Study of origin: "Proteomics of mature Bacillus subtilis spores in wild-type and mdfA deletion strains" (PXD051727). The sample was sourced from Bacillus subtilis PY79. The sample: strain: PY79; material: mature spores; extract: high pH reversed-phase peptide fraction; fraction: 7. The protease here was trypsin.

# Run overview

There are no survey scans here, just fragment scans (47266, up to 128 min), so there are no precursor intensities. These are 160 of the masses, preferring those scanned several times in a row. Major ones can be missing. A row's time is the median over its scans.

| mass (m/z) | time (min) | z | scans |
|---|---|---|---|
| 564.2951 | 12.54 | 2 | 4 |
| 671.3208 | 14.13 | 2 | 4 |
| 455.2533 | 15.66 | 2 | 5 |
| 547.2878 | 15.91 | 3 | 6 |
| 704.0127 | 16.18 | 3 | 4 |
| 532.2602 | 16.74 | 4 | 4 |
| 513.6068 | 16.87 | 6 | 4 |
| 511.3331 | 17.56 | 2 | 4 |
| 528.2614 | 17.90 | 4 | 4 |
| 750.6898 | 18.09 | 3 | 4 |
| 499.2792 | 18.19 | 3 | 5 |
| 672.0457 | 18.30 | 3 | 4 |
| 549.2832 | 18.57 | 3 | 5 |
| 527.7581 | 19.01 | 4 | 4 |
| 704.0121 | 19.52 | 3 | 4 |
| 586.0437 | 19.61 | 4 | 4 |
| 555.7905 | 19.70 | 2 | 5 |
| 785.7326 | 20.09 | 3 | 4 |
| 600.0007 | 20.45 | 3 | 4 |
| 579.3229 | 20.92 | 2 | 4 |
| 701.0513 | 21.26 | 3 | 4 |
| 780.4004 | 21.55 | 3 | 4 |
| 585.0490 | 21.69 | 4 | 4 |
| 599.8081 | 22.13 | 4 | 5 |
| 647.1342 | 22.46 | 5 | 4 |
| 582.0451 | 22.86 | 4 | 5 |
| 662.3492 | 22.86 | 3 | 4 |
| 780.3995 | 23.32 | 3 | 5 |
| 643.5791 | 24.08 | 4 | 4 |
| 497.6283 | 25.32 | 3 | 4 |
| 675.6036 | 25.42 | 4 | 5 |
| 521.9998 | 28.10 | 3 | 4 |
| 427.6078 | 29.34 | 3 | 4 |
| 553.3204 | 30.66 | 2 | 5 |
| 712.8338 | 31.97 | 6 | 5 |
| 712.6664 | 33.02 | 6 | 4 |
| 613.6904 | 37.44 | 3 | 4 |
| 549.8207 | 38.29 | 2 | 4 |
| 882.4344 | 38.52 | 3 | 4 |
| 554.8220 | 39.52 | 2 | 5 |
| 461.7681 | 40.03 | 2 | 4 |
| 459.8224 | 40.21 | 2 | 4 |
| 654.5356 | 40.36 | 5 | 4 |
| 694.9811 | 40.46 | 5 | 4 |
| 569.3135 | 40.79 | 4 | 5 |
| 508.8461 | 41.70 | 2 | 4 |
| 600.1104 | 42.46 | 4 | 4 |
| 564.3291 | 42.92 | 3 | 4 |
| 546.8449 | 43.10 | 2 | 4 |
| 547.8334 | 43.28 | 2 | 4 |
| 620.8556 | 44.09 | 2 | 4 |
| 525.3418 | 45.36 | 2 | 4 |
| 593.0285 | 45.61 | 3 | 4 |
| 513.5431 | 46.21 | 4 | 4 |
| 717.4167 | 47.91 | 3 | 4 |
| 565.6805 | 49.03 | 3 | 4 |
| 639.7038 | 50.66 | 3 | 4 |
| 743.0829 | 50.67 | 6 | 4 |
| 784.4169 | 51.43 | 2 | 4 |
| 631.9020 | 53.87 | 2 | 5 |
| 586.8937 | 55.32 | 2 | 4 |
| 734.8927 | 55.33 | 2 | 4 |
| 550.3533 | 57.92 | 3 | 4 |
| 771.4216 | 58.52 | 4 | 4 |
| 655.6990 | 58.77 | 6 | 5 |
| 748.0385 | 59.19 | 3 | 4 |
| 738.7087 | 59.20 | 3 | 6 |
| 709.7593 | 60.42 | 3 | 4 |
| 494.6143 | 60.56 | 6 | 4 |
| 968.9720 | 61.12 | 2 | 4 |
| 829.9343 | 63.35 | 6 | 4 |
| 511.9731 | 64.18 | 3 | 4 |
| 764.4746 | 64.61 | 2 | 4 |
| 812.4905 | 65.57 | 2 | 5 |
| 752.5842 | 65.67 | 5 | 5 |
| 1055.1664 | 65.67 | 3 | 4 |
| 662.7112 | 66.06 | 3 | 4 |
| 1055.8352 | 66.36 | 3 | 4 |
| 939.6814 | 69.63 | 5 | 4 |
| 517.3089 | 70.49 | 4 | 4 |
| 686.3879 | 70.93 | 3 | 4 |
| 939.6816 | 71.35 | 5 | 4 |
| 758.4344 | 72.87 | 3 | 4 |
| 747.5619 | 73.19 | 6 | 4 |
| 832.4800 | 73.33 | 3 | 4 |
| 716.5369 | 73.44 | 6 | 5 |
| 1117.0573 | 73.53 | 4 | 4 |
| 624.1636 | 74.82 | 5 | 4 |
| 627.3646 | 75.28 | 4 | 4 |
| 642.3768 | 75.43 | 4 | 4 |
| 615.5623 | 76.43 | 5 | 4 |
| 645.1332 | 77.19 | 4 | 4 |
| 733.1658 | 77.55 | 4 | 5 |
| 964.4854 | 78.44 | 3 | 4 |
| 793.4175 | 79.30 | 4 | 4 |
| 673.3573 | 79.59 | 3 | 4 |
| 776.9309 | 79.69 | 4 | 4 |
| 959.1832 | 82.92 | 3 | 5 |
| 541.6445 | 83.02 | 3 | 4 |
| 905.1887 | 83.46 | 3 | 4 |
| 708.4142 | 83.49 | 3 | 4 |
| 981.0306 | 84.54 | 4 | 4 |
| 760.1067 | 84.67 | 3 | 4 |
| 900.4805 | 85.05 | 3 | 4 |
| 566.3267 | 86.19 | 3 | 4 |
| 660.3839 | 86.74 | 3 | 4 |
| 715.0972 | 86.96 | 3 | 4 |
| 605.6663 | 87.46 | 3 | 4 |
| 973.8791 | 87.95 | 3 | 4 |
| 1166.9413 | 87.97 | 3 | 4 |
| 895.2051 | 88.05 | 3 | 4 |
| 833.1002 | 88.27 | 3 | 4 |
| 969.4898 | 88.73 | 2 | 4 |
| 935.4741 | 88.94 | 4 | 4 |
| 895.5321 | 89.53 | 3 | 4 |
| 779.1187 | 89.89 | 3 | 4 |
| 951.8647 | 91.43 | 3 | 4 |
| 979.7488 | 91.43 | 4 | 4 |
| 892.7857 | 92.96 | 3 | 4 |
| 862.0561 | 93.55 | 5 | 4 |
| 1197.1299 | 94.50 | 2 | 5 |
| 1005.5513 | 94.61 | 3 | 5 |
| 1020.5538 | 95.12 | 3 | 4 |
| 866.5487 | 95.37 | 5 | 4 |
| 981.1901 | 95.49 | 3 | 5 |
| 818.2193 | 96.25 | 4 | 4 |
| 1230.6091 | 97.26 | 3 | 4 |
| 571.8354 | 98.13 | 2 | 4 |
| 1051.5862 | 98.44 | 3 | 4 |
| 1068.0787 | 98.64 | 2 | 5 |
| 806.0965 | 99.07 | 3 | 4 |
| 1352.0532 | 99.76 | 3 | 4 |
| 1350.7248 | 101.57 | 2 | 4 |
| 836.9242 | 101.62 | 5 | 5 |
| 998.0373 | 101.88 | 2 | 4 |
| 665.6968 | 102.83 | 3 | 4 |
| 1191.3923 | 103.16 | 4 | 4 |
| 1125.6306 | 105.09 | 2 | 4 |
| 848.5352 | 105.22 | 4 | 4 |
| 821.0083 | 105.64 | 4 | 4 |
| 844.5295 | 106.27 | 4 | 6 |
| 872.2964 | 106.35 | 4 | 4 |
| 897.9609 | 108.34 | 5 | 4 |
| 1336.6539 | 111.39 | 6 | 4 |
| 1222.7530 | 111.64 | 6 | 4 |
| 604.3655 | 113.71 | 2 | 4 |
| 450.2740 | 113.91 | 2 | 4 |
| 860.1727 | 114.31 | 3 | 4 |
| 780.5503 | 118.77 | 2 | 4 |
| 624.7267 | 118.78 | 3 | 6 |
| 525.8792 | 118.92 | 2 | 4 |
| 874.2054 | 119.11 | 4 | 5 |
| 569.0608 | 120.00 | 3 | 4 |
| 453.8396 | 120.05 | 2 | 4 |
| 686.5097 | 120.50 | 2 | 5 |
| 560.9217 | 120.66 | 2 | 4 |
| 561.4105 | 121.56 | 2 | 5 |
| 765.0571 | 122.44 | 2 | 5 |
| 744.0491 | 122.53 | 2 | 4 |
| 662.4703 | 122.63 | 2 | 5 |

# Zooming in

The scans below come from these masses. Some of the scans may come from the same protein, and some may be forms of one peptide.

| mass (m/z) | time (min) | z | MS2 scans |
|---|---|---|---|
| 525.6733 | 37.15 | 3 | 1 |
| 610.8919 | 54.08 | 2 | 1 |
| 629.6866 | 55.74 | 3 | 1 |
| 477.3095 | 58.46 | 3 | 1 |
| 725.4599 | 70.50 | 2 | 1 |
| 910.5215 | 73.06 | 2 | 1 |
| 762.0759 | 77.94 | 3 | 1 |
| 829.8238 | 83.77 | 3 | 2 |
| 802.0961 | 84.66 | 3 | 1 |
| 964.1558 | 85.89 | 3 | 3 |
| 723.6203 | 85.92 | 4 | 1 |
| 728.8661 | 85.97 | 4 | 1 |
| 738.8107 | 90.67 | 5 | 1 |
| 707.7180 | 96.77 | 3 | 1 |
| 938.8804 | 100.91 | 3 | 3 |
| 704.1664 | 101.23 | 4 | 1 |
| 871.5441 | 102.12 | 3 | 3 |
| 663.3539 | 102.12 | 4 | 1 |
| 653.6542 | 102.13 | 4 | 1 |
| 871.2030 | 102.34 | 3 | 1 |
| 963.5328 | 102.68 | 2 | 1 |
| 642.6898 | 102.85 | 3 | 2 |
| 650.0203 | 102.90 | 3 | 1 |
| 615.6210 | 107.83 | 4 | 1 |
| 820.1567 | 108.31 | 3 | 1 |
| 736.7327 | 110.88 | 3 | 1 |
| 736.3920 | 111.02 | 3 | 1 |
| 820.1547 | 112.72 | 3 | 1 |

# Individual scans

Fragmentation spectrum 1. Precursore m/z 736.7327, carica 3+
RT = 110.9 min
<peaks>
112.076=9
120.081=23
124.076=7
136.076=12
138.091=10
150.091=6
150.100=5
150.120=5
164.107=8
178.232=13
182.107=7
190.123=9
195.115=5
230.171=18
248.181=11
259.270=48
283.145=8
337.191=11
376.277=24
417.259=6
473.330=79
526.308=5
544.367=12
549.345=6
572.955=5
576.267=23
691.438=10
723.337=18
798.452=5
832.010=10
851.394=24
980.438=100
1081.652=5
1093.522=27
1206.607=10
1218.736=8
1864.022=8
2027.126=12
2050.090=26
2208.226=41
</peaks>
Peak annotations:
120.081: immonium F
136.076: immonium Y
230.171: intact tag
376.277: y1
473.330: y2
544.367: y3
576.267: b3
691.438: y4
723.337: b4
851.394: b5
980.438: b6
1093.522: b7
1206.607: b8
Interpretation: [TMT6plex]-EGC[Carbamidomethyl]FQEIIFYFAPK[TMT6plex] isolated at M+1 (confidence 90%)

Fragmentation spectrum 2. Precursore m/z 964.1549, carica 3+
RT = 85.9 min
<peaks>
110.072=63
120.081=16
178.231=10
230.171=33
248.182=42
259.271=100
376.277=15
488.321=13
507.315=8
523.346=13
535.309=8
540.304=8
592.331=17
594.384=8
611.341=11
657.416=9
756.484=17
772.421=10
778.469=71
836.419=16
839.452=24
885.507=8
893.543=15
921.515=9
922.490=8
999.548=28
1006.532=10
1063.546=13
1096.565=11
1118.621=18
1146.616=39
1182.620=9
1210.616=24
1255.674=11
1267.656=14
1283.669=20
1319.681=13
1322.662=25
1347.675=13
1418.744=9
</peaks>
Peak annotations:
110.072: immonium H
120.081: immonium F
230.171: intact tag
376.277: y1
507.315: a3
523.346: y2
535.309: b3
592.331: b4
594.384: y3
772.421: b6-CH4SO
778.469: y5
836.419: b6
885.507: b7-CH4SO
999.548: b9-CH4SO
1006.532: b8
1063.546: b9
1146.616: b10-CH4SO
1182.620: a10
1210.616: b10
1267.656: y9
1283.669: b11-CH4SO
1319.681: a11
1347.675: b11
Interpretation: [TMT6plex]-TGFGPM[Oxidation]LGGFHYLPYNDPSAFK[TMT6plex] (confidence 99%)

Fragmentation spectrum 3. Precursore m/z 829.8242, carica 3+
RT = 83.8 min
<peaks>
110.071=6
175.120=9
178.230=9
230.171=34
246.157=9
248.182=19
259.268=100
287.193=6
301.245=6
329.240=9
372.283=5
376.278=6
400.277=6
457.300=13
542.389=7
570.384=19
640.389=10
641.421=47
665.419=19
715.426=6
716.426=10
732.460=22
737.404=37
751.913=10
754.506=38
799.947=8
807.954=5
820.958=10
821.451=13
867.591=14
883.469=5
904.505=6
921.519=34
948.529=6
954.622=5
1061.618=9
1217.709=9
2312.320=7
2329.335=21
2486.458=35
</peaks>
Peak annotations:
175.120: y1
230.171: intact tag
246.157: y2
287.193: b1
372.283: a2
400.277: b2
457.300: b3
542.389: a4
570.384: b4
641.421: b5
732.460: y4
754.506: b6
867.591: b7
948.529: y6
954.622: b8
1061.618: y7
1217.709: y9
Interpretation: [TMT6plex]-GLGIAIISTSQGVLTDK[TMT6plex]EAR (confidence 99%)

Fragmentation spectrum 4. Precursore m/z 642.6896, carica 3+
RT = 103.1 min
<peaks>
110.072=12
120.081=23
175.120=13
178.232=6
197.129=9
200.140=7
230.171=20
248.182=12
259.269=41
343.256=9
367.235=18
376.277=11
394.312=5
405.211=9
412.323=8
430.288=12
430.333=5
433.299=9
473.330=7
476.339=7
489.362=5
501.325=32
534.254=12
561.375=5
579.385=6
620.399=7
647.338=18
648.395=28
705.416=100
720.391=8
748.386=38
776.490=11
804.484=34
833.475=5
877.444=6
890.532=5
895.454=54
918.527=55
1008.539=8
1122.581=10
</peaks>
Peak annotations:
120.081: immonium F
175.120: y1
230.171: intact tag
343.256: b1
405.211: y3
430.288: b2
473.330: a3
501.325: b3
534.254: y4
620.399: a4
647.338: y5
648.395: b4
705.416: b5
748.386: y6
776.490: a6
804.484: b6
877.444: y7-H2O
890.532: a7
895.454: y7
918.527: b7
1008.539: y8
1122.581: y9
Interpretation: [TMT6plex]-LSAFGVNIFTLETER (confidence 99%)

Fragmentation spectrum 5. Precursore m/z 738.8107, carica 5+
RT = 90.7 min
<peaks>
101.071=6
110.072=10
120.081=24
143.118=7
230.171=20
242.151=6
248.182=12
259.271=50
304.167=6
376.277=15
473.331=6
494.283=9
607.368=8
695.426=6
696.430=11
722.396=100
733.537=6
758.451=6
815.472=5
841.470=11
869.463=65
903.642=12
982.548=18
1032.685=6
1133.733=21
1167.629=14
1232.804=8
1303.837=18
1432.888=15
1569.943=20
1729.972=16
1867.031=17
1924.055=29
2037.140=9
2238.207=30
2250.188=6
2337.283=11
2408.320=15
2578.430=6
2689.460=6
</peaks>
Peak annotations:
101.071: immonium Q
110.072: immonium H
120.081: immonium F
230.171: intact tag
242.151: internal IQ
376.277: y1
494.283: b2
607.368: b3
722.396: b4
733.537: y2
841.470: a5
869.463: b5
903.642: y4
982.548: b6
1032.685: y5
1133.733: y6
1167.629: b8
1232.804: y7
1303.837: y8
1432.888: y9
1569.943: y10
1729.972: y11
1867.031: y12
1924.055: y13
2037.140: y14
2238.207: y16
2337.283: y17
2408.320: y18
2578.430: y20
2689.460: y21-NH3
Interpretation: [TMT6plex]-TYLDFIQGIAVSNLGHC[Carbamidomethyl]HEAVTEAVK[TMT6plex]K[TMT6plex] isolated at M+2 (confidence 98%)

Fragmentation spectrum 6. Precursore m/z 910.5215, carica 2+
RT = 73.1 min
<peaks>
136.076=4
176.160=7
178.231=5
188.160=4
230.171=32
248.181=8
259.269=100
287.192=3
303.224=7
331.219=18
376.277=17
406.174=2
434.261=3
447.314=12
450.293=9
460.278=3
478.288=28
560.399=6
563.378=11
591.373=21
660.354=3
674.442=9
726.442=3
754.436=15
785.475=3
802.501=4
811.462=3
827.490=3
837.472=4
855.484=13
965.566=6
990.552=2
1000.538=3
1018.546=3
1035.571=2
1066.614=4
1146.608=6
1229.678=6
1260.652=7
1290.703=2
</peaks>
Peak annotations:
136.076: immonium Y
230.171: intact tag
303.224: a1
331.219: b1
376.277: y1
406.174: internal YQN
447.314: y2
450.293: a2
460.278: b2-H2O
478.288: b2
560.399: y3
563.378: a3
591.373: b3
674.442: y4
726.442: a4
754.436: b4
785.475: y5-NH3
802.501: y5
827.490: a5
837.472: b5-H2O
855.484: b5
965.566: y6
990.552: a6
1000.538: b6-H2O
1018.546: b6
1066.614: y7
1146.608: b7
1229.678: y8
1260.652: b8
Interpretation: [TMT6plex]-TFIYTYQNLAK[TMT6plex] (confidence 99%)

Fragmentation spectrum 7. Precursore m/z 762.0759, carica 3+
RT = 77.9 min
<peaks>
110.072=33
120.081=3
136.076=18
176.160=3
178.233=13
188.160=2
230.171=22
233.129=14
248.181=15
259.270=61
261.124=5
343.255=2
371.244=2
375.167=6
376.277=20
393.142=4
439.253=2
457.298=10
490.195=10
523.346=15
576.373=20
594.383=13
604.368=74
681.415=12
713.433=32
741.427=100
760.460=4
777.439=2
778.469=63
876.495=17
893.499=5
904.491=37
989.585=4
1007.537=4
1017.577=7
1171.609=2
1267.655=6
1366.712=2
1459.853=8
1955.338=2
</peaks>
Against scan 2, this peptide measures about 606.24 Da lighter. Recurring here: that scan's y1, y2, y3, y5 and y9. Moved by the same mass: scan 2's b9 to 457.298 (b3 here), b10 to 604.368 (b4 here), b11 to 741.427 (b5 here).
Peak annotations:
110.072: immonium H
120.081: immonium F
136.076: immonium Y
230.171: intact tag
233.129: internal PY-CO
261.124: internal PY
343.255: b1
375.167: internal PYN
376.277: y1
393.142: internal YND
457.298: b3
490.195: internal PYND
523.346: y2
576.373: y3-H2O
594.383: y3
604.368: b4
681.415: y4
713.433: a5
741.427: b5
760.460: y5-H2O
778.469: y5
876.495: a6
893.499: y6
904.491: b6
989.585: a7
1007.537: y7
1017.577: b7
1267.655: y9
Interpretation: [TMT6plex]-LGGFHYLPYNDPSAFK[TMT6plex] (confidence 99%)

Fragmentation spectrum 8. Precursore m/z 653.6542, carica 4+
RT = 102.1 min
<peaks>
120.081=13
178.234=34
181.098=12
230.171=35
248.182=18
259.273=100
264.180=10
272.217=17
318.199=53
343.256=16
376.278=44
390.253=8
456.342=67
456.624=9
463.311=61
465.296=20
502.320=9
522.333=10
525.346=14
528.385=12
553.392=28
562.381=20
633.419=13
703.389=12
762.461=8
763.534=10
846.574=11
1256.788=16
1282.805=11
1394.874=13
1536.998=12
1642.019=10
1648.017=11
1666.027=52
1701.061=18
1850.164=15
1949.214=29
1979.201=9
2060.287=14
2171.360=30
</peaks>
Peak annotations:
230.171: intact tag
343.256: b1
376.278: y1
456.342: b2
463.311: y2
553.392: b3
562.381: y3
633.419: y4
703.389: internal TK[TMT6plex]DE
762.461: y5
763.534: b5
846.574: b6-H2O
1536.998: b10
1648.017: b11-H2O
1666.027: b11
1850.164: b13
1979.201: b14
Interpretation: [TMT6plex]-LLPPLTVTK[TMT6plex]DEIAEAVSK[TMT6plex] (confidence 99%)

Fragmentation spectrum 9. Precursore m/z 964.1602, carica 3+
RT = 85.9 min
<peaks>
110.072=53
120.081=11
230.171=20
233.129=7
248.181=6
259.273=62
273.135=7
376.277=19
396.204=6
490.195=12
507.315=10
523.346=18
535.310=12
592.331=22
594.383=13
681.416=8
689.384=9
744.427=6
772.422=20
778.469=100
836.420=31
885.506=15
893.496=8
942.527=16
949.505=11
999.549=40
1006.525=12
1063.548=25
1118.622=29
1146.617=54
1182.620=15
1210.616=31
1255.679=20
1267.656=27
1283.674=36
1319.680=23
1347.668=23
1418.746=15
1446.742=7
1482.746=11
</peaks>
Same precursor as scan 2 and at about the same time. Recurring here: that scan's b9, b10, b11, y1, y2, y3, y5 and y9.
Peak annotations:
110.072: immonium H
120.081: immonium F
230.171: intact tag
376.277: y1
490.195: internal PYND
507.315: a3
523.346: y2
535.310: b3
592.331: b4
594.383: y3
681.416: y4
689.384: b5
772.422: b6-CH4SO
778.469: y5
836.420: b6
885.506: b7-CH4SO
893.496: y6
942.527: b8-CH4SO
949.505: b7
999.549: b9-CH4SO
1006.525: b8
1063.548: b9
1146.617: b10-CH4SO
1182.620: a10
1210.616: b10
1267.656: y9
1283.674: b11-CH4SO
1319.680: a11
1347.668: b11
1446.742: b12-CH4SO
Interpretation: [TMT6plex]-TGFGPM[Oxidation]LGGFHYLPYNDPSAFK[TMT6plex] (confidence 99%)

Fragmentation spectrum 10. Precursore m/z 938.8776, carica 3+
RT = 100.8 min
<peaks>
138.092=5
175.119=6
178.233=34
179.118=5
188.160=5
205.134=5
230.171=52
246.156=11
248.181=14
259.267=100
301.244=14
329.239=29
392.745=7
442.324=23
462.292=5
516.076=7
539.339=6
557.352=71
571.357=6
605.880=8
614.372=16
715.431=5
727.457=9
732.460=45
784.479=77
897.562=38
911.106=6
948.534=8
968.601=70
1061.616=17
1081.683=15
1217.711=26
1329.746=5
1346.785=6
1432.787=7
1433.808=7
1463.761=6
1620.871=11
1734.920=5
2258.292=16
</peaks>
Compared with scan 3, the neutral mass is about 327.16 Da heavier. Shared peaks include that scan's y1, y2, y4, y6, y7 and y9. Moved by the same mass: scan 3's b4 to 897.562 (b7 here), b5 to 968.601 (b8 here), b6 to 1081.683 (b9 here).
Peak annotations:
175.119: y1
230.171: intact tag
246.156: y2
301.244: a1
329.239: b1
442.324: b2
539.339: b3-H2O
557.352: b3
614.372: b4
715.431: y4-NH3
727.457: b5
732.460: y4
784.479: b6
897.562: b7
948.534: y6
968.601: b8
1061.616: y7
1081.683: b9
1217.711: y9
1432.787: y11
1620.871: y13
2258.292: y20
Interpretation: [TMT6plex]-VLN[Deamidated]GLGIAIISTSQGVLTDK[TMT6plex]EAR (confidence 99%)

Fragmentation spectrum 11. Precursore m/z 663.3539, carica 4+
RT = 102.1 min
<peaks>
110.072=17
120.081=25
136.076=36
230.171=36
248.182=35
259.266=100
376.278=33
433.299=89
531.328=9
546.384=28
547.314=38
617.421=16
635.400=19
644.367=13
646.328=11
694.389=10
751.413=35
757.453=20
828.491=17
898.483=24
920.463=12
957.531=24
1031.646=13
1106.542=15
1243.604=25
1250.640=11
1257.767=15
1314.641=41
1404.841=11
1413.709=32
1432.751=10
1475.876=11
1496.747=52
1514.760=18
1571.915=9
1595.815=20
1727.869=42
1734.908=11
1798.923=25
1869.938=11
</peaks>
Peak annotations:
110.072: immonium H
136.076: immonium Y
230.171: intact tag
376.278: y1
433.299: y2
546.384: y3
617.421: y4
920.463: b6
1106.542: b7
1243.604: b8
1250.640: b9-CH4SO
1314.641: b9
1413.709: b10
1496.747: b11-H2O
1514.760: b11
1595.815: b12-H2O
Interpretation: [TMT6plex]-M[Oxidation]TAEEIWHAVTVN[Deamidated]AAYAIGK[TMT6plex] (confidence 70%); alternatively [TMT6plex]-M[Oxidation]TAEEIWHAVTVNAAYAIGK[TMT6plex] isolated at M+1 (confidence 20%)
A deamidated peptide is hard to tell from a heavier isotope of the unmodified one.

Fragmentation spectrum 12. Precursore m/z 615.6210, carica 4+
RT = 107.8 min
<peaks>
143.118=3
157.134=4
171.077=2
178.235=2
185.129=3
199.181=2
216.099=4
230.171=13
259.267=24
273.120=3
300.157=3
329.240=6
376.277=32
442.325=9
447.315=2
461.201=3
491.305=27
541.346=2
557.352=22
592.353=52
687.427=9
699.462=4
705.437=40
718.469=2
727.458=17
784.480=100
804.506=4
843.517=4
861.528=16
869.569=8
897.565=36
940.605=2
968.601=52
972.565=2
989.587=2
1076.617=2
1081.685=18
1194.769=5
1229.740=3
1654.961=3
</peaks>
Peak annotations:
157.134: internal IA-CO
185.129: internal IA
216.099: internal SQ
230.171: intact tag
273.120: internal SQG
329.240: b1
376.277: y1
442.325: b2
491.305: y2
557.352: b3
592.353: y3
687.427: y4-H2O
699.462: a5
705.437: y4
727.458: b5
784.480: b6
804.506: y5
843.517: y6-H2O
861.528: y6
869.569: a7
897.565: b7
940.605: a8
968.601: b8
972.565: y7-NH3
989.587: y7
1076.617: y8
1081.685: b9
1194.769: b10
1229.740: prec^2
1654.961: b15
Interpretation: [TMT6plex]-VLN[Deamidated]GLGIAIISTSQGVLTDK[TMT6plex] isolated at M+1 (confidence 90%)

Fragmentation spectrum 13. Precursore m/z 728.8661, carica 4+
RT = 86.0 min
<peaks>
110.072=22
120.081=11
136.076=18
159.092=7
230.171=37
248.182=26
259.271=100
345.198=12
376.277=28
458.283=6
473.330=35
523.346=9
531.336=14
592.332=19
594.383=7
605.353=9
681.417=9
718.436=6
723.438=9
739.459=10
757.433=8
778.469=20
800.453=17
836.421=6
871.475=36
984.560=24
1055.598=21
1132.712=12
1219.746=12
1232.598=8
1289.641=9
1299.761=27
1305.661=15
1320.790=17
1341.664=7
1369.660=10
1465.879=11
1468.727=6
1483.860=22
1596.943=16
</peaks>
Peak annotations:
110.072: immonium H
120.081: immonium F
136.076: immonium Y
230.171: intact tag
376.277: y1
523.346: y2
592.332: b4
594.383: y3
681.417: y4
778.469: y5
836.421: b6
1289.641: y9
Interpretation: [TMT6plex]-TGFGPM[Oxidation]LGGFHYLPYNDPSAFK[TMT6plex] with a sodium ion in place of a proton (+21.982 Da) (unlocalised) (confidence 40%)

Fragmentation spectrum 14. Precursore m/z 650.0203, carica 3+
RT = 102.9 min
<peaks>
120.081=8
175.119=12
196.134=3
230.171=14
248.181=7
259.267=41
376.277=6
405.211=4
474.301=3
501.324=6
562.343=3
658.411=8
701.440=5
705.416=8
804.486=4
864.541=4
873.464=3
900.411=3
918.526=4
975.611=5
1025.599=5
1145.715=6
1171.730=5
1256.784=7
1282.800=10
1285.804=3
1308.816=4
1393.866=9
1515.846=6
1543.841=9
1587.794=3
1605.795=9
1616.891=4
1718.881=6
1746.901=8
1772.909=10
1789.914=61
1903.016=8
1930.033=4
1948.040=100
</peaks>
Compared with scan 4, the neutral mass is about 21.99 Da heavier. Recurring here: that scan's b3, b5, b6, b7, y1 and y3.
Peak annotations:
120.081: immonium F
175.119: y1
230.171: intact tag
405.211: y3
501.324: b3
705.416: b5
804.486: b6
900.411: y7-NH3
918.526: b7
1515.846: a12
1543.841: b12
1587.794: y14-H2O
1605.795: y14
1948.040: prec
Interpretation: [TMT6plex]-LSAFGVNIFTLETER and a sodium ion in place of a proton (+21.982 Da), position not fixed by the fragments (confidence 90%)

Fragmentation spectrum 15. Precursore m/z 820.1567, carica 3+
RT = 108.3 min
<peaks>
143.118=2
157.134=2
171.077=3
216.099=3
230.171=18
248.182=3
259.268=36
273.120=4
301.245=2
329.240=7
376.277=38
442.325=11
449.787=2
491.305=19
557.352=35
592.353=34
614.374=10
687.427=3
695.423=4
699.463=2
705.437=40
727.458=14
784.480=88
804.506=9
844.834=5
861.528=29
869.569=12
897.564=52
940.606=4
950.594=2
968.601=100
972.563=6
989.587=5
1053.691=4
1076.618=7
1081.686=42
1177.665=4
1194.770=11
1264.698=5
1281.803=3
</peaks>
Against scan 10, this peptide measures about 356.16 Da lighter. The peaks in common include scan 10's b2, b3, b4, b5, b6, b7, b8 and b9. Shifted by that mass: scan 10's y7 to 705.437 (y4 here), y11 to 1076.618 (y8 here), y13 to 1264.698 (y10 here).
Peak annotations:
216.099: internal SQ
230.171: intact tag
273.120: internal SQG
301.245: a1
329.240: b1
376.277: y1
442.325: b2
491.305: y2
557.352: b3
592.353: y3
614.374: b4
687.427: y4-H2O
699.463: a5
705.437: y4
727.458: b5
784.480: b6
804.506: y5
861.528: y6
869.569: a7
897.564: b7
940.606: a8
950.594: b8-H2O
968.601: b8
972.563: y7-NH3
989.587: y7
1053.691: a9
1076.618: y8
1081.686: b9
1177.665: y9
1194.770: b10
1264.698: y10
1281.803: b11
Interpretation: [TMT6plex]-VLN[Deamidated]GLGIAIISTSQGVLTDK[TMT6plex] (confidence 99%)

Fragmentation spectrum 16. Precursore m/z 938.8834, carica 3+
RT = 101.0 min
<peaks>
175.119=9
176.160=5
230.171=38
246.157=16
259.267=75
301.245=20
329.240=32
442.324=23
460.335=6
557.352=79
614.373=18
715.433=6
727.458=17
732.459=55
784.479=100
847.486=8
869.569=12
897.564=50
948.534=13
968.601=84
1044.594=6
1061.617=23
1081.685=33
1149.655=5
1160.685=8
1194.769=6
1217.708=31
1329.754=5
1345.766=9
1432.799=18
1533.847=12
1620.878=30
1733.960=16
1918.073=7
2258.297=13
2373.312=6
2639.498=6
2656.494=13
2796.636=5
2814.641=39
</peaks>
Same precursor as scan 10 and at about the same time. The peaks in common include that scan's y2, y4, y6, y7, y9, y11, y13 and y20.
Peak annotations:
175.119: y1
230.171: intact tag
246.157: y2
301.245: a1
329.240: b1
442.324: b2
557.352: b3
614.373: b4
715.433: y4-NH3
727.458: b5
732.459: y4
784.479: b6
847.486: y5
869.569: a7
897.564: b7
948.534: y6
968.601: b8
1044.594: y18^2
1061.617: y7
1081.685: b9
1160.685: y8
1194.769: b10
1217.708: y9
1345.766: y10
1432.799: y11
1533.847: y12
1620.878: y13
1733.960: y14
1918.073: y16
2258.297: y20
2373.312: y21
2814.641: prec
Interpretation: [TMT6plex]-VLN[Deamidated]GLGIAIISTSQGVLTDK[TMT6plex]EAR (confidence 99%)

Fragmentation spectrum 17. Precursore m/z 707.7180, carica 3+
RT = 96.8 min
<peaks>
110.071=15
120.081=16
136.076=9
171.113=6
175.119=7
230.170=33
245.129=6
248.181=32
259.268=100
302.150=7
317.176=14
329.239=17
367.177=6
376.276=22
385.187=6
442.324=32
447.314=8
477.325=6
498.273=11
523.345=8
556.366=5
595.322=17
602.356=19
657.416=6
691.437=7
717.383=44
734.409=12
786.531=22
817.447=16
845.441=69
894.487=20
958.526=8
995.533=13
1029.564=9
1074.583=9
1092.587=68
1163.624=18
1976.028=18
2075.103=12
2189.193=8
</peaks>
Peak annotations:
120.081: immonium F
175.119: y1
230.170: intact tag
329.239: b1
367.177: internal PTW-H2O
385.187: internal PTW
442.324: b2
498.273: y8^2
595.322: y5
602.356: b3
717.383: b4
817.447: a5
845.441: b5
894.487: y7
958.526: b6
995.533: y8
1029.564: b7
1074.583: y9-H2O
1092.587: y9
1163.624: y10
Interpretation: [TMT6plex]-VIC[Carbamidomethyl]DQIAPTWIFTTAR (confidence 99%)

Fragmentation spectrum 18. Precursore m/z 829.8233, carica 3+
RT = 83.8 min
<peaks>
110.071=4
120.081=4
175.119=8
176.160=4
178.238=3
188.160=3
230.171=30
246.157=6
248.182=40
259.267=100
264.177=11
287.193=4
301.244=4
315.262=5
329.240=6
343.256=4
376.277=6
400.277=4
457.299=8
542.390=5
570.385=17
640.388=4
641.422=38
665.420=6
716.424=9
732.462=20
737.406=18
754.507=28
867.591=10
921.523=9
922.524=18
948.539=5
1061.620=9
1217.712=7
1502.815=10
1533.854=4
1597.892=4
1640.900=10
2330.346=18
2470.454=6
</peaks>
The same precursor as scan 3 and at about the same time. Shared peaks include that scan's b6, b7, y1, y2, y4, y6, y7 and y9.
Peak annotations:
175.119: y1
230.171: intact tag
246.157: y2
287.193: b1
400.277: b2
457.299: b3
542.390: a4
570.385: b4
641.422: b5
732.462: y4
754.507: b6
867.591: b7
948.539: y6
1061.620: y7
1217.712: y9
1533.854: y12
Interpretation: [TMT6plex]-GLGIAIISTSQGVLTDK[TMT6plex]EAR (confidence 99%)

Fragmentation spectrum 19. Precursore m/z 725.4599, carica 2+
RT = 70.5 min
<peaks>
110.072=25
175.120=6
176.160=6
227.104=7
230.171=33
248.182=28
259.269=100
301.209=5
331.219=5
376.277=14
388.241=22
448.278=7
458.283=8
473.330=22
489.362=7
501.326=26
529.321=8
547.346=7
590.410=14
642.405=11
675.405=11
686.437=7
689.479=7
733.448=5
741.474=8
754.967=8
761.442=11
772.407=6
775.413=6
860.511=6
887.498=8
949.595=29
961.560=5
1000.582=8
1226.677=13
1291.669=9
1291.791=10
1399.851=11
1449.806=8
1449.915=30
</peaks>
Peak annotations:
230.171: intact tag
331.219: b1
376.277: y1
388.241: b2
473.330: a3
489.362: y2
501.326: b3
590.410: y3
689.479: y4
733.448: a5
761.442: b5
860.511: b6
949.595: y6
961.560: b7
1449.915: prec
Interpretation: [TMT6plex]-TGLPYVTLK[TMT6plex] (confidence 99%)

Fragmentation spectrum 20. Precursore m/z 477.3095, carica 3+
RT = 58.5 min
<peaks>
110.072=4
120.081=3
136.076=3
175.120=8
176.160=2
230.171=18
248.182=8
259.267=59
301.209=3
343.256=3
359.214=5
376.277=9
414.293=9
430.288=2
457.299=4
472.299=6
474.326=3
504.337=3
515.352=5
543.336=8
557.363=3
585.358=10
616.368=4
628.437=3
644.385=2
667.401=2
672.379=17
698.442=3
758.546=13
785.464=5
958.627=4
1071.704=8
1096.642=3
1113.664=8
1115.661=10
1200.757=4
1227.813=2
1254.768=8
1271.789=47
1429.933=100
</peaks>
Peak annotations:
175.120: y1
230.171: intact tag
359.214: b1
472.299: b2
515.352: y2-NH3
543.336: b3
628.437: y3-NH3
644.385: a4
672.379: b4
758.546: y4
785.464: b5
958.627: y6
1071.704: y7
Interpretation: [TMT6plex]-EIAEILK[TMT6plex]R (confidence 99%)

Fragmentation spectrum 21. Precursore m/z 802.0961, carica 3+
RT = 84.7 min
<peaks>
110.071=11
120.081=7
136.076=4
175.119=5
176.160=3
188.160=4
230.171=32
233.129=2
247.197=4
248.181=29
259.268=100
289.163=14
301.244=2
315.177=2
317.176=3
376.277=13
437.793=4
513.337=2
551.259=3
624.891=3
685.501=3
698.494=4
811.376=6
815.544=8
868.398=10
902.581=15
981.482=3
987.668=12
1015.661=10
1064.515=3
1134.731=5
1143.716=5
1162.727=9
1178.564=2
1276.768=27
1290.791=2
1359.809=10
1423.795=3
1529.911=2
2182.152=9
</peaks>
Peak annotations:
120.081: immonium F
136.076: immonium Y
175.119: y1
230.171: intact tag
289.163: y3
301.244: a1
551.259: y5
811.376: y7
815.544: b3
868.398: y8
902.581: b4
981.482: y9
987.668: a5
1015.661: b5
1064.515: y10-CH4SO
1134.731: a6
1162.727: b6
1178.564: y11-CH4SO
1276.768: b7
1359.809: b8-CH4SO
1423.795: b8
1529.911: b10-CH4SO
Interpretation: [TMT6plex]-VK[TMT6plex]ESIFNM[Oxidation]IGPYFDGGR (confidence 99%)

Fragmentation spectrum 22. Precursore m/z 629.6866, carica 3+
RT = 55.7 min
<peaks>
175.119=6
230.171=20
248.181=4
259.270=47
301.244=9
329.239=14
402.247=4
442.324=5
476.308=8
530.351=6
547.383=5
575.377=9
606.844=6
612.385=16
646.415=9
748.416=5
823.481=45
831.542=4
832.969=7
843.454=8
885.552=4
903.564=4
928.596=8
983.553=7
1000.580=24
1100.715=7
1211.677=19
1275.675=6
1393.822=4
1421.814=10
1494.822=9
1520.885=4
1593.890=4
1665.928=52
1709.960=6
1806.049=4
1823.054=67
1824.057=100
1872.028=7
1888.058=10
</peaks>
Peak annotations:
175.119: y1
230.171: intact tag
301.244: a1
329.239: b1
402.247: y4
476.308: b2
547.383: a3
575.377: b3
612.385: y6
646.415: b4
823.481: y8
885.552: b6-CH4SO
1000.580: b7-CH4SO
1211.677: b9-CH4SO
1275.675: b9
1421.814: b11-CH4SO
1494.822: y14-CH4SO
1520.885: b12-CH4SO
Interpretation: [TMT6plex]-VFVAM[Oxidation]RDPNPLVAGR (confidence 99%)

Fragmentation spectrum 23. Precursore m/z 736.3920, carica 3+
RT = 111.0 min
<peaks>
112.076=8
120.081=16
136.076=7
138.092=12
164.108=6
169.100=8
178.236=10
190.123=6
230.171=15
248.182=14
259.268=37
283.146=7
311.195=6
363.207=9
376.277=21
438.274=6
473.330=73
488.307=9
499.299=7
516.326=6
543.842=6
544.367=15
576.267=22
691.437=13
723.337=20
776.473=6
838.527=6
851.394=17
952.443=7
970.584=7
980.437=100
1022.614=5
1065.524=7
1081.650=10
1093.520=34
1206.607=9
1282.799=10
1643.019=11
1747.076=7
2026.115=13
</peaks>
Peak annotations:
120.081: immonium F
136.076: immonium Y
169.100: internal AP
230.171: intact tag
376.277: y1
473.330: y2
544.367: y3
576.267: b3
691.437: y4
723.337: b4
851.394: b5
952.443: a6
980.437: b6
1065.524: a7
1093.520: b7
1206.607: b8
Interpretation: [TMT6plex]-EGC[Carbamidomethyl]FQEIIFYFAPK[TMT6plex] (confidence 99%)

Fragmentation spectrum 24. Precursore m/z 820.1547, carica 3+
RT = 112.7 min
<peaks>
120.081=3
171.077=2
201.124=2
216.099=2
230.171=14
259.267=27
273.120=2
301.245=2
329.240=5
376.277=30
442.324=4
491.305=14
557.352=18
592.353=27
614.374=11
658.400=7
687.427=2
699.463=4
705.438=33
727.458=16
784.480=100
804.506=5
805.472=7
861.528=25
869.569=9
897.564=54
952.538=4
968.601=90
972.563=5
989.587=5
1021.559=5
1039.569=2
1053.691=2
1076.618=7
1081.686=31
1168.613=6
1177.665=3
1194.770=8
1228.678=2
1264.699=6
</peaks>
Same precursor as scan 15, but 4 min later. The peaks in common include that scan's y3, y4, y5, y6, y7, y8, y9 and y10.
Peak annotations:
201.124: internal IS
216.099: internal SQ
230.171: intact tag
273.120: internal SQG
301.245: a1
329.240: b1
376.277: y1
442.324: b2
491.305: y2
557.352: b3
592.353: y3
614.374: b4
687.427: y4-H2O
699.463: a5
705.438: y4
727.458: b5
784.480: b6
804.506: y5
861.528: y6
869.569: a7
897.564: b7
968.601: b8
972.563: y7-NH3
989.587: y7
1053.691: a9
1076.618: y8
1081.686: b9
1177.665: y9
1194.770: b10
1264.699: y10
Interpretation: [TMT6plex]-VLN[Deamidated]GLGIAIISTSQGVLTDK[TMT6plex] (confidence 99%)

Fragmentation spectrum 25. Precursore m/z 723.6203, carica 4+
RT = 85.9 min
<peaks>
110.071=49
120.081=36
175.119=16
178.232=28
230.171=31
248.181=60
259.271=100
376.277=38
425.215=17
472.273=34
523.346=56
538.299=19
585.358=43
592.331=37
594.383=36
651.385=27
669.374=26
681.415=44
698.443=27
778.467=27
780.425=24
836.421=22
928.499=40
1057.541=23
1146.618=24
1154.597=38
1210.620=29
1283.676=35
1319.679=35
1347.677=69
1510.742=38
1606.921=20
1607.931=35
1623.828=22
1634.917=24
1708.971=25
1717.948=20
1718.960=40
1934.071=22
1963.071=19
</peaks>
Peak annotations:
110.071: immonium H
120.081: immonium F
230.171: intact tag
376.277: y1
523.346: y2
592.331: b4
594.383: y3
681.415: y4
778.467: y5
836.421: b6
1146.618: b10-CH4SO
1210.620: b10
1283.676: b11-CH4SO
1319.679: a11
1347.677: b11
1510.742: b12
1623.828: b13
Interpretation: [TMT6plex]-TGFGPM[Oxidation]LGGFHYLPYNDPSAFK[TMT6plex] isolated at M+1 (confidence 85%); alternatively [TMT6plex]-TGFGPM[Oxidation]LGGFHYLPYN[Deamidated]DPSAFK[TMT6plex] (confidence 10%)
A deamidated peptide is hard to tell from a heavier isotope of the unmodified one.

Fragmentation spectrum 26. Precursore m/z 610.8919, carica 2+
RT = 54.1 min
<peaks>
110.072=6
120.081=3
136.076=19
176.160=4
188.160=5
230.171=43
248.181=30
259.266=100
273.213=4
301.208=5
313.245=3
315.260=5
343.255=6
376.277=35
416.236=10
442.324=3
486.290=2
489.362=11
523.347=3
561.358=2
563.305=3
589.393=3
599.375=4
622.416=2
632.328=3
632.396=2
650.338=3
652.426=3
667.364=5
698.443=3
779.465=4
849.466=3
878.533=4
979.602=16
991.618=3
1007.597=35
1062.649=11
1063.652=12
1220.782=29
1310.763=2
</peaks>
Peak annotations:
120.081: immonium F
230.171: intact tag
315.260: a1
343.255: b1
376.277: y1
442.324: b2
561.358: y3
589.393: b3
632.396: y4
779.465: y5
878.533: y6
1220.782: prec
Interpretation: [TMT6plex]-IVFAGQK[TMT6plex] (confidence 98%)

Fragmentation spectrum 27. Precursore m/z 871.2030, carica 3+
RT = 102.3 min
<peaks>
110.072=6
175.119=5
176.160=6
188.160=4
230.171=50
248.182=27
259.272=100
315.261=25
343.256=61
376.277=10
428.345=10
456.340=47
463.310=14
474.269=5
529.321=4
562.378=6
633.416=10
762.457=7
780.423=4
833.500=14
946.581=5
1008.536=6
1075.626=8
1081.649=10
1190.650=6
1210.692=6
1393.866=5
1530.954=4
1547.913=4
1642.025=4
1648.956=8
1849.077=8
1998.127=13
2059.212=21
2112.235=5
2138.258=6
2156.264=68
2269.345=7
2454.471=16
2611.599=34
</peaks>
Same neutral mass as scan 8, at another charge and at about the same time. The peaks in common include that scan's b1, b2, y1, y2, y3, y4 and y5.
Peak annotations:
230.171: intact tag
315.261: a1
343.256: b1
376.277: y1
428.345: a2
456.340: b2
463.310: y2
562.378: y3
633.416: y4
762.457: y5
833.500: y6
946.581: y7
1075.626: y8
1190.650: y9
1547.913: y10
1648.956: y11
1849.077: y13
2059.212: y15
2138.258: y16-H2O
2156.264: y16
2269.345: y17
2611.599: prec
Interpretation: [TMT6plex]-LLPPLTVTK[TMT6plex]DEIAEAVSK[TMT6plex] (confidence 99%)

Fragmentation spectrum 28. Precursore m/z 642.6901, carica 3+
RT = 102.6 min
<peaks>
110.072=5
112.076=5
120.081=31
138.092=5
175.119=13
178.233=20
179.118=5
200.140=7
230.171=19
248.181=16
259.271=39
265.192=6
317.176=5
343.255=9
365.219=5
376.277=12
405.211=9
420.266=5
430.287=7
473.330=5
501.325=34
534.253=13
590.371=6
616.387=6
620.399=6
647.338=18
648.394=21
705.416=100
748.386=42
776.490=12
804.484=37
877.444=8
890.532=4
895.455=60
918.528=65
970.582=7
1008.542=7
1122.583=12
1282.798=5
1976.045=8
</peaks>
Same precursor as scan 4. Recurring here: that scan's y1, y3, y4, y5, y6, y7, y8 and y9.
Peak annotations:
120.081: immonium F
175.119: y1
230.171: intact tag
343.255: b1
405.211: y3
430.287: b2
473.330: a3
501.325: b3
534.253: y4
620.399: a4
647.338: y5
648.394: b4
705.416: b5
748.386: y6
776.490: a6
804.484: b6
877.444: y7-H2O
890.532: a7
895.455: y7
918.528: b7
1008.542: y8
1122.583: y9
Interpretation: [TMT6plex]-LSAFGVNIFTLETER (confidence 99%)

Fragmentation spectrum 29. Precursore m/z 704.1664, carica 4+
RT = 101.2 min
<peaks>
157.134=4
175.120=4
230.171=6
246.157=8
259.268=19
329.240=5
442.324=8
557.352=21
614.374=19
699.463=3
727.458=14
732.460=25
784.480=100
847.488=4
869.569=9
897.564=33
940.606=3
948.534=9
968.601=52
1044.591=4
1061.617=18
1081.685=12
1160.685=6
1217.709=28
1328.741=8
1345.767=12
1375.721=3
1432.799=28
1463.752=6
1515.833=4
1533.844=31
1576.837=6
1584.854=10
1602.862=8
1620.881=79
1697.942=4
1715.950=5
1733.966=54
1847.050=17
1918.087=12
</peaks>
Against scan 10, the neutral mass is about 0.97 Da lighter. Shared peaks include scan 10's y1, y2, y4, y6, y7, y9, y11 and y13.
Peak annotations:
175.120: y1
230.171: intact tag
246.157: y2
329.240: b1
442.324: b2
732.460: y4
847.488: y5
948.534: y6
1044.591: y18^2
1061.617: y7
1160.685: y8
1217.709: y9
1328.741: y10-NH3
1345.767: y10
1432.799: y11
1515.833: y12-H2O
1533.844: y12
1602.862: y13-H2O
1620.881: y13
1715.950: y14-H2O
1733.966: y14
1847.050: y15
1918.087: y16
Interpretation: [TMT6plex]-VLNGLGIAIISTSQGVLTDK[TMT6plex]EAR (confidence 99%)

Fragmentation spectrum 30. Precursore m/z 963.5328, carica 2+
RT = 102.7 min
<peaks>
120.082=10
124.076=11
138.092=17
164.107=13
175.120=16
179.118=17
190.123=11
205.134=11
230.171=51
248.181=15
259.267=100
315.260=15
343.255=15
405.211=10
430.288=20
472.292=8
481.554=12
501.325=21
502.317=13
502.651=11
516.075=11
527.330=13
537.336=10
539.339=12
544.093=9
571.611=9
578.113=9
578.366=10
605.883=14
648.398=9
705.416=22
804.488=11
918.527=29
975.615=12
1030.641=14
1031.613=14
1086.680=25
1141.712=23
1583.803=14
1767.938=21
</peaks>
The same neutral mass as scan 28, in a different charge state and at about the same time. Shared peaks include that scan's b2, b3, b4, b5, b6, b7, y1 and y3.
Peak annotations:
120.082: immonium F
175.120: y1
230.171: intact tag
315.260: a1
343.255: b1
405.211: y3
430.288: b2
501.325: b3
648.398: b4
705.416: b5
804.488: b6
918.527: b7
1031.613: b8
1583.803: y14
Interpretation: [TMT6plex]-LSAFGVNIFTLETER (confidence 99%)

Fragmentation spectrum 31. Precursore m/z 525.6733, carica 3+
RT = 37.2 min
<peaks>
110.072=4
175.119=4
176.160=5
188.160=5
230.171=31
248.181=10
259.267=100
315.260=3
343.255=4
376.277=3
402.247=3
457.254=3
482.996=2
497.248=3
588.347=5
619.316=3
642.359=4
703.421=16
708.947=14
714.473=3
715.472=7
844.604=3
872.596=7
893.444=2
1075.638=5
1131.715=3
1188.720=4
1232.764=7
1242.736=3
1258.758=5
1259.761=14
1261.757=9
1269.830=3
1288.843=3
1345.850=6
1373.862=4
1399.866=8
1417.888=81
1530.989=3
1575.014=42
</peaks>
Peak annotations:
230.171: intact tag
315.260: a1
343.255: b1
703.421: y4
844.604: a4
872.596: b4
1131.715: y6
1232.764: y7
1575.014: prec
Interpretation: [TMT6plex]-LTAK[TMT6plex]PTK[TMT6plex]E (confidence 90%)

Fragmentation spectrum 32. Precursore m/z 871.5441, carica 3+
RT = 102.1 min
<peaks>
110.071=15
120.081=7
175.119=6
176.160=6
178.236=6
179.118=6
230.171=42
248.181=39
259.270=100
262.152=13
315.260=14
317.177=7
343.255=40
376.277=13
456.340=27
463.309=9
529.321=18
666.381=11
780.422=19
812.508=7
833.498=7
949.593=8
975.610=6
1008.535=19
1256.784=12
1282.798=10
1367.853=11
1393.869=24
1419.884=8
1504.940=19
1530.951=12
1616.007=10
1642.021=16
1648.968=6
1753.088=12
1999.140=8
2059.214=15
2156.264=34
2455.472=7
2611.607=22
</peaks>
Peak annotations:
230.171: intact tag
315.260: a1
343.255: b1
376.277: y1
456.340: b2
463.309: y2
833.498: y6
1648.968: y11
2059.214: y15
2156.264: y16
2611.607: prec
Interpretation: [TMT6plex]-LLPPLTVTK[TMT6plex]DEIAEAVSK[TMT6plex] isolated at M+1 (confidence 65%)

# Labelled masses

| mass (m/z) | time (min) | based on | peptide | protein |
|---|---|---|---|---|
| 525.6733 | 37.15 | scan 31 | [TMT6plex]-LTAK[TMT6plex]PTK[TMT6plex]E | ribD |
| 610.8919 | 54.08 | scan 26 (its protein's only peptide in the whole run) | [TMT6plex]-IVFAGQK[TMT6plex] | hutI (rests on one peptide) |
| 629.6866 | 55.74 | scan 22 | [TMT6plex]-VFVAM[Oxidation]RDPNPLVAGR | ribD |
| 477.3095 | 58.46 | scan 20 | [TMT6plex]-EIAEILK[TMT6plex]R | rpsH |
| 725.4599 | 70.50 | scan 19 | [TMT6plex]-TGLPYVTLK[TMT6plex] | ribD |
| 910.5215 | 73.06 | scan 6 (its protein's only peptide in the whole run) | [TMT6plex]-TFIYTYQNLAK[TMT6plex] | yugF (rests on one peptide) |
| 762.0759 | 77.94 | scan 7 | [TMT6plex]-LGGFHYLPYNDPSAFK[TMT6plex] | argD |
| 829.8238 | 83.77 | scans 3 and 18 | [TMT6plex]-GLGIAIISTSQGVLTDK[TMT6plex]EAR | rpsH |
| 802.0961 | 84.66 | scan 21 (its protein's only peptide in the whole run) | [TMT6plex]-VK[TMT6plex]ESIFNM[Oxidation]IGPYFDGGR | ylbH (rests on one peptide) |
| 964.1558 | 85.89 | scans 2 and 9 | [TMT6plex]-TGFGPM[Oxidation]LGGFHYLPYNDPSAFK[TMT6plex] | argD |
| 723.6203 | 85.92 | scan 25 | [TMT6plex]-TGFGPM[Oxidation]LGGFHYLPYNDPSAFK[TMT6plex] isolated at M+1 | argD |
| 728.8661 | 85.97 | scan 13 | [TMT6plex]-TGFGPM[Oxidation]LGGFHYLPYNDPSAFK[TMT6plex] with a sodium ion in place of a proton (+21.982 Da); the site is not settled (only a guess) | argD, if the peptide is right |
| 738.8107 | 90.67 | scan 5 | [TMT6plex]-TYLDFIQGIAVSNLGHC[Carbamidomethyl]HEAVTEAVK[TMT6plex]K[TMT6plex] isolated at M+2 | argD |
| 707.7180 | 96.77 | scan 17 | [TMT6plex]-VIC[Carbamidomethyl]DQIAPTWIFTTAR | ribD |
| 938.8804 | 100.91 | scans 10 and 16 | [TMT6plex]-VLN[Deamidated]GLGIAIISTSQGVLTDK[TMT6plex]EAR | rpsH |
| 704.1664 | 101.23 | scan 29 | [TMT6plex]-VLNGLGIAIISTSQGVLTDK[TMT6plex]EAR | rpsH |
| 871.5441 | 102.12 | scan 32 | [TMT6plex]-LLPPLTVTK[TMT6plex]DEIAEAVSK[TMT6plex] isolated at M+1 (uncertain) | argD, if the peptide is right |
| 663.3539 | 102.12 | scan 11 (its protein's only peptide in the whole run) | [TMT6plex]-M[Oxidation]TAEEIWHAVTVN[Deamidated]AAYAIGK[TMT6plex] (uncertain) | hutI (rests on one peptide) |
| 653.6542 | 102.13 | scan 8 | [TMT6plex]-LLPPLTVTK[TMT6plex]DEIAEAVSK[TMT6plex] | argD |
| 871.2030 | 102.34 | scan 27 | [TMT6plex]-LLPPLTVTK[TMT6plex]DEIAEAVSK[TMT6plex] | argD |
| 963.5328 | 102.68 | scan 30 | [TMT6plex]-LSAFGVNIFTLETER | ribD |
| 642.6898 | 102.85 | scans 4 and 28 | [TMT6plex]-LSAFGVNIFTLETER | ribD |
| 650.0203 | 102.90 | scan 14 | [TMT6plex]-LSAFGVNIFTLETER with a sodium ion in place of a proton (+21.982 Da); the site is not settled | ribD |
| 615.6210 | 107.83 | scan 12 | [TMT6plex]-VLN[Deamidated]GLGIAIISTSQGVLTDK[TMT6plex] isolated at M+1 | rpsH |
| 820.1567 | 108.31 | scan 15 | [TMT6plex]-VLN[Deamidated]GLGIAIISTSQGVLTDK[TMT6plex] | rpsH |
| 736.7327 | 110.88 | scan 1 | [TMT6plex]-EGC[Carbamidomethyl]FQEIIFYFAPK[TMT6plex] isolated at M+1 | ribD |
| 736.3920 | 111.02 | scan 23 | [TMT6plex]-EGC[Carbamidomethyl]FQEIIFYFAPK[TMT6plex] | ribD |
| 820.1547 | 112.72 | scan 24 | [TMT6plex]-VLN[Deamidated]GLGIAIISTSQGVLTDK[TMT6plex] | rpsH |

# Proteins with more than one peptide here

- Scans 1, 4, 14, 17, 19, 22, 23, 28, 30 and 31: 6 peptides of Riboflavin biosynthesis protein RibD (ribD, P17618). These scans cover residues 95-109, 143-151, 231-246, 255-269, 302-315 and 354-361 of its 361 residues.
- Scans 2, 5, 7, 8, 9, 25 and 27: 4 peptides of Acetylornithine aminotransferase (argD, P36839). These scans cover residues 30-56, 140-161 and 355-372 of its 385 residues. Scans 13 and 32 may belong here too.
- Scans 3, 10, 12, 15, 16, 18, 20, 24 and 29: 4 peptides of Small ribosomal subunit protein uS8 (rpsH, P12879). These scans cover residues 35-42 and 97-119 of its 132 residues.
- Scans 11 and 26: 2 peptides of Imidazolonepropionase (hutI, P42084). These scans cover residues 47-53 and 348-367 of its 421 residues.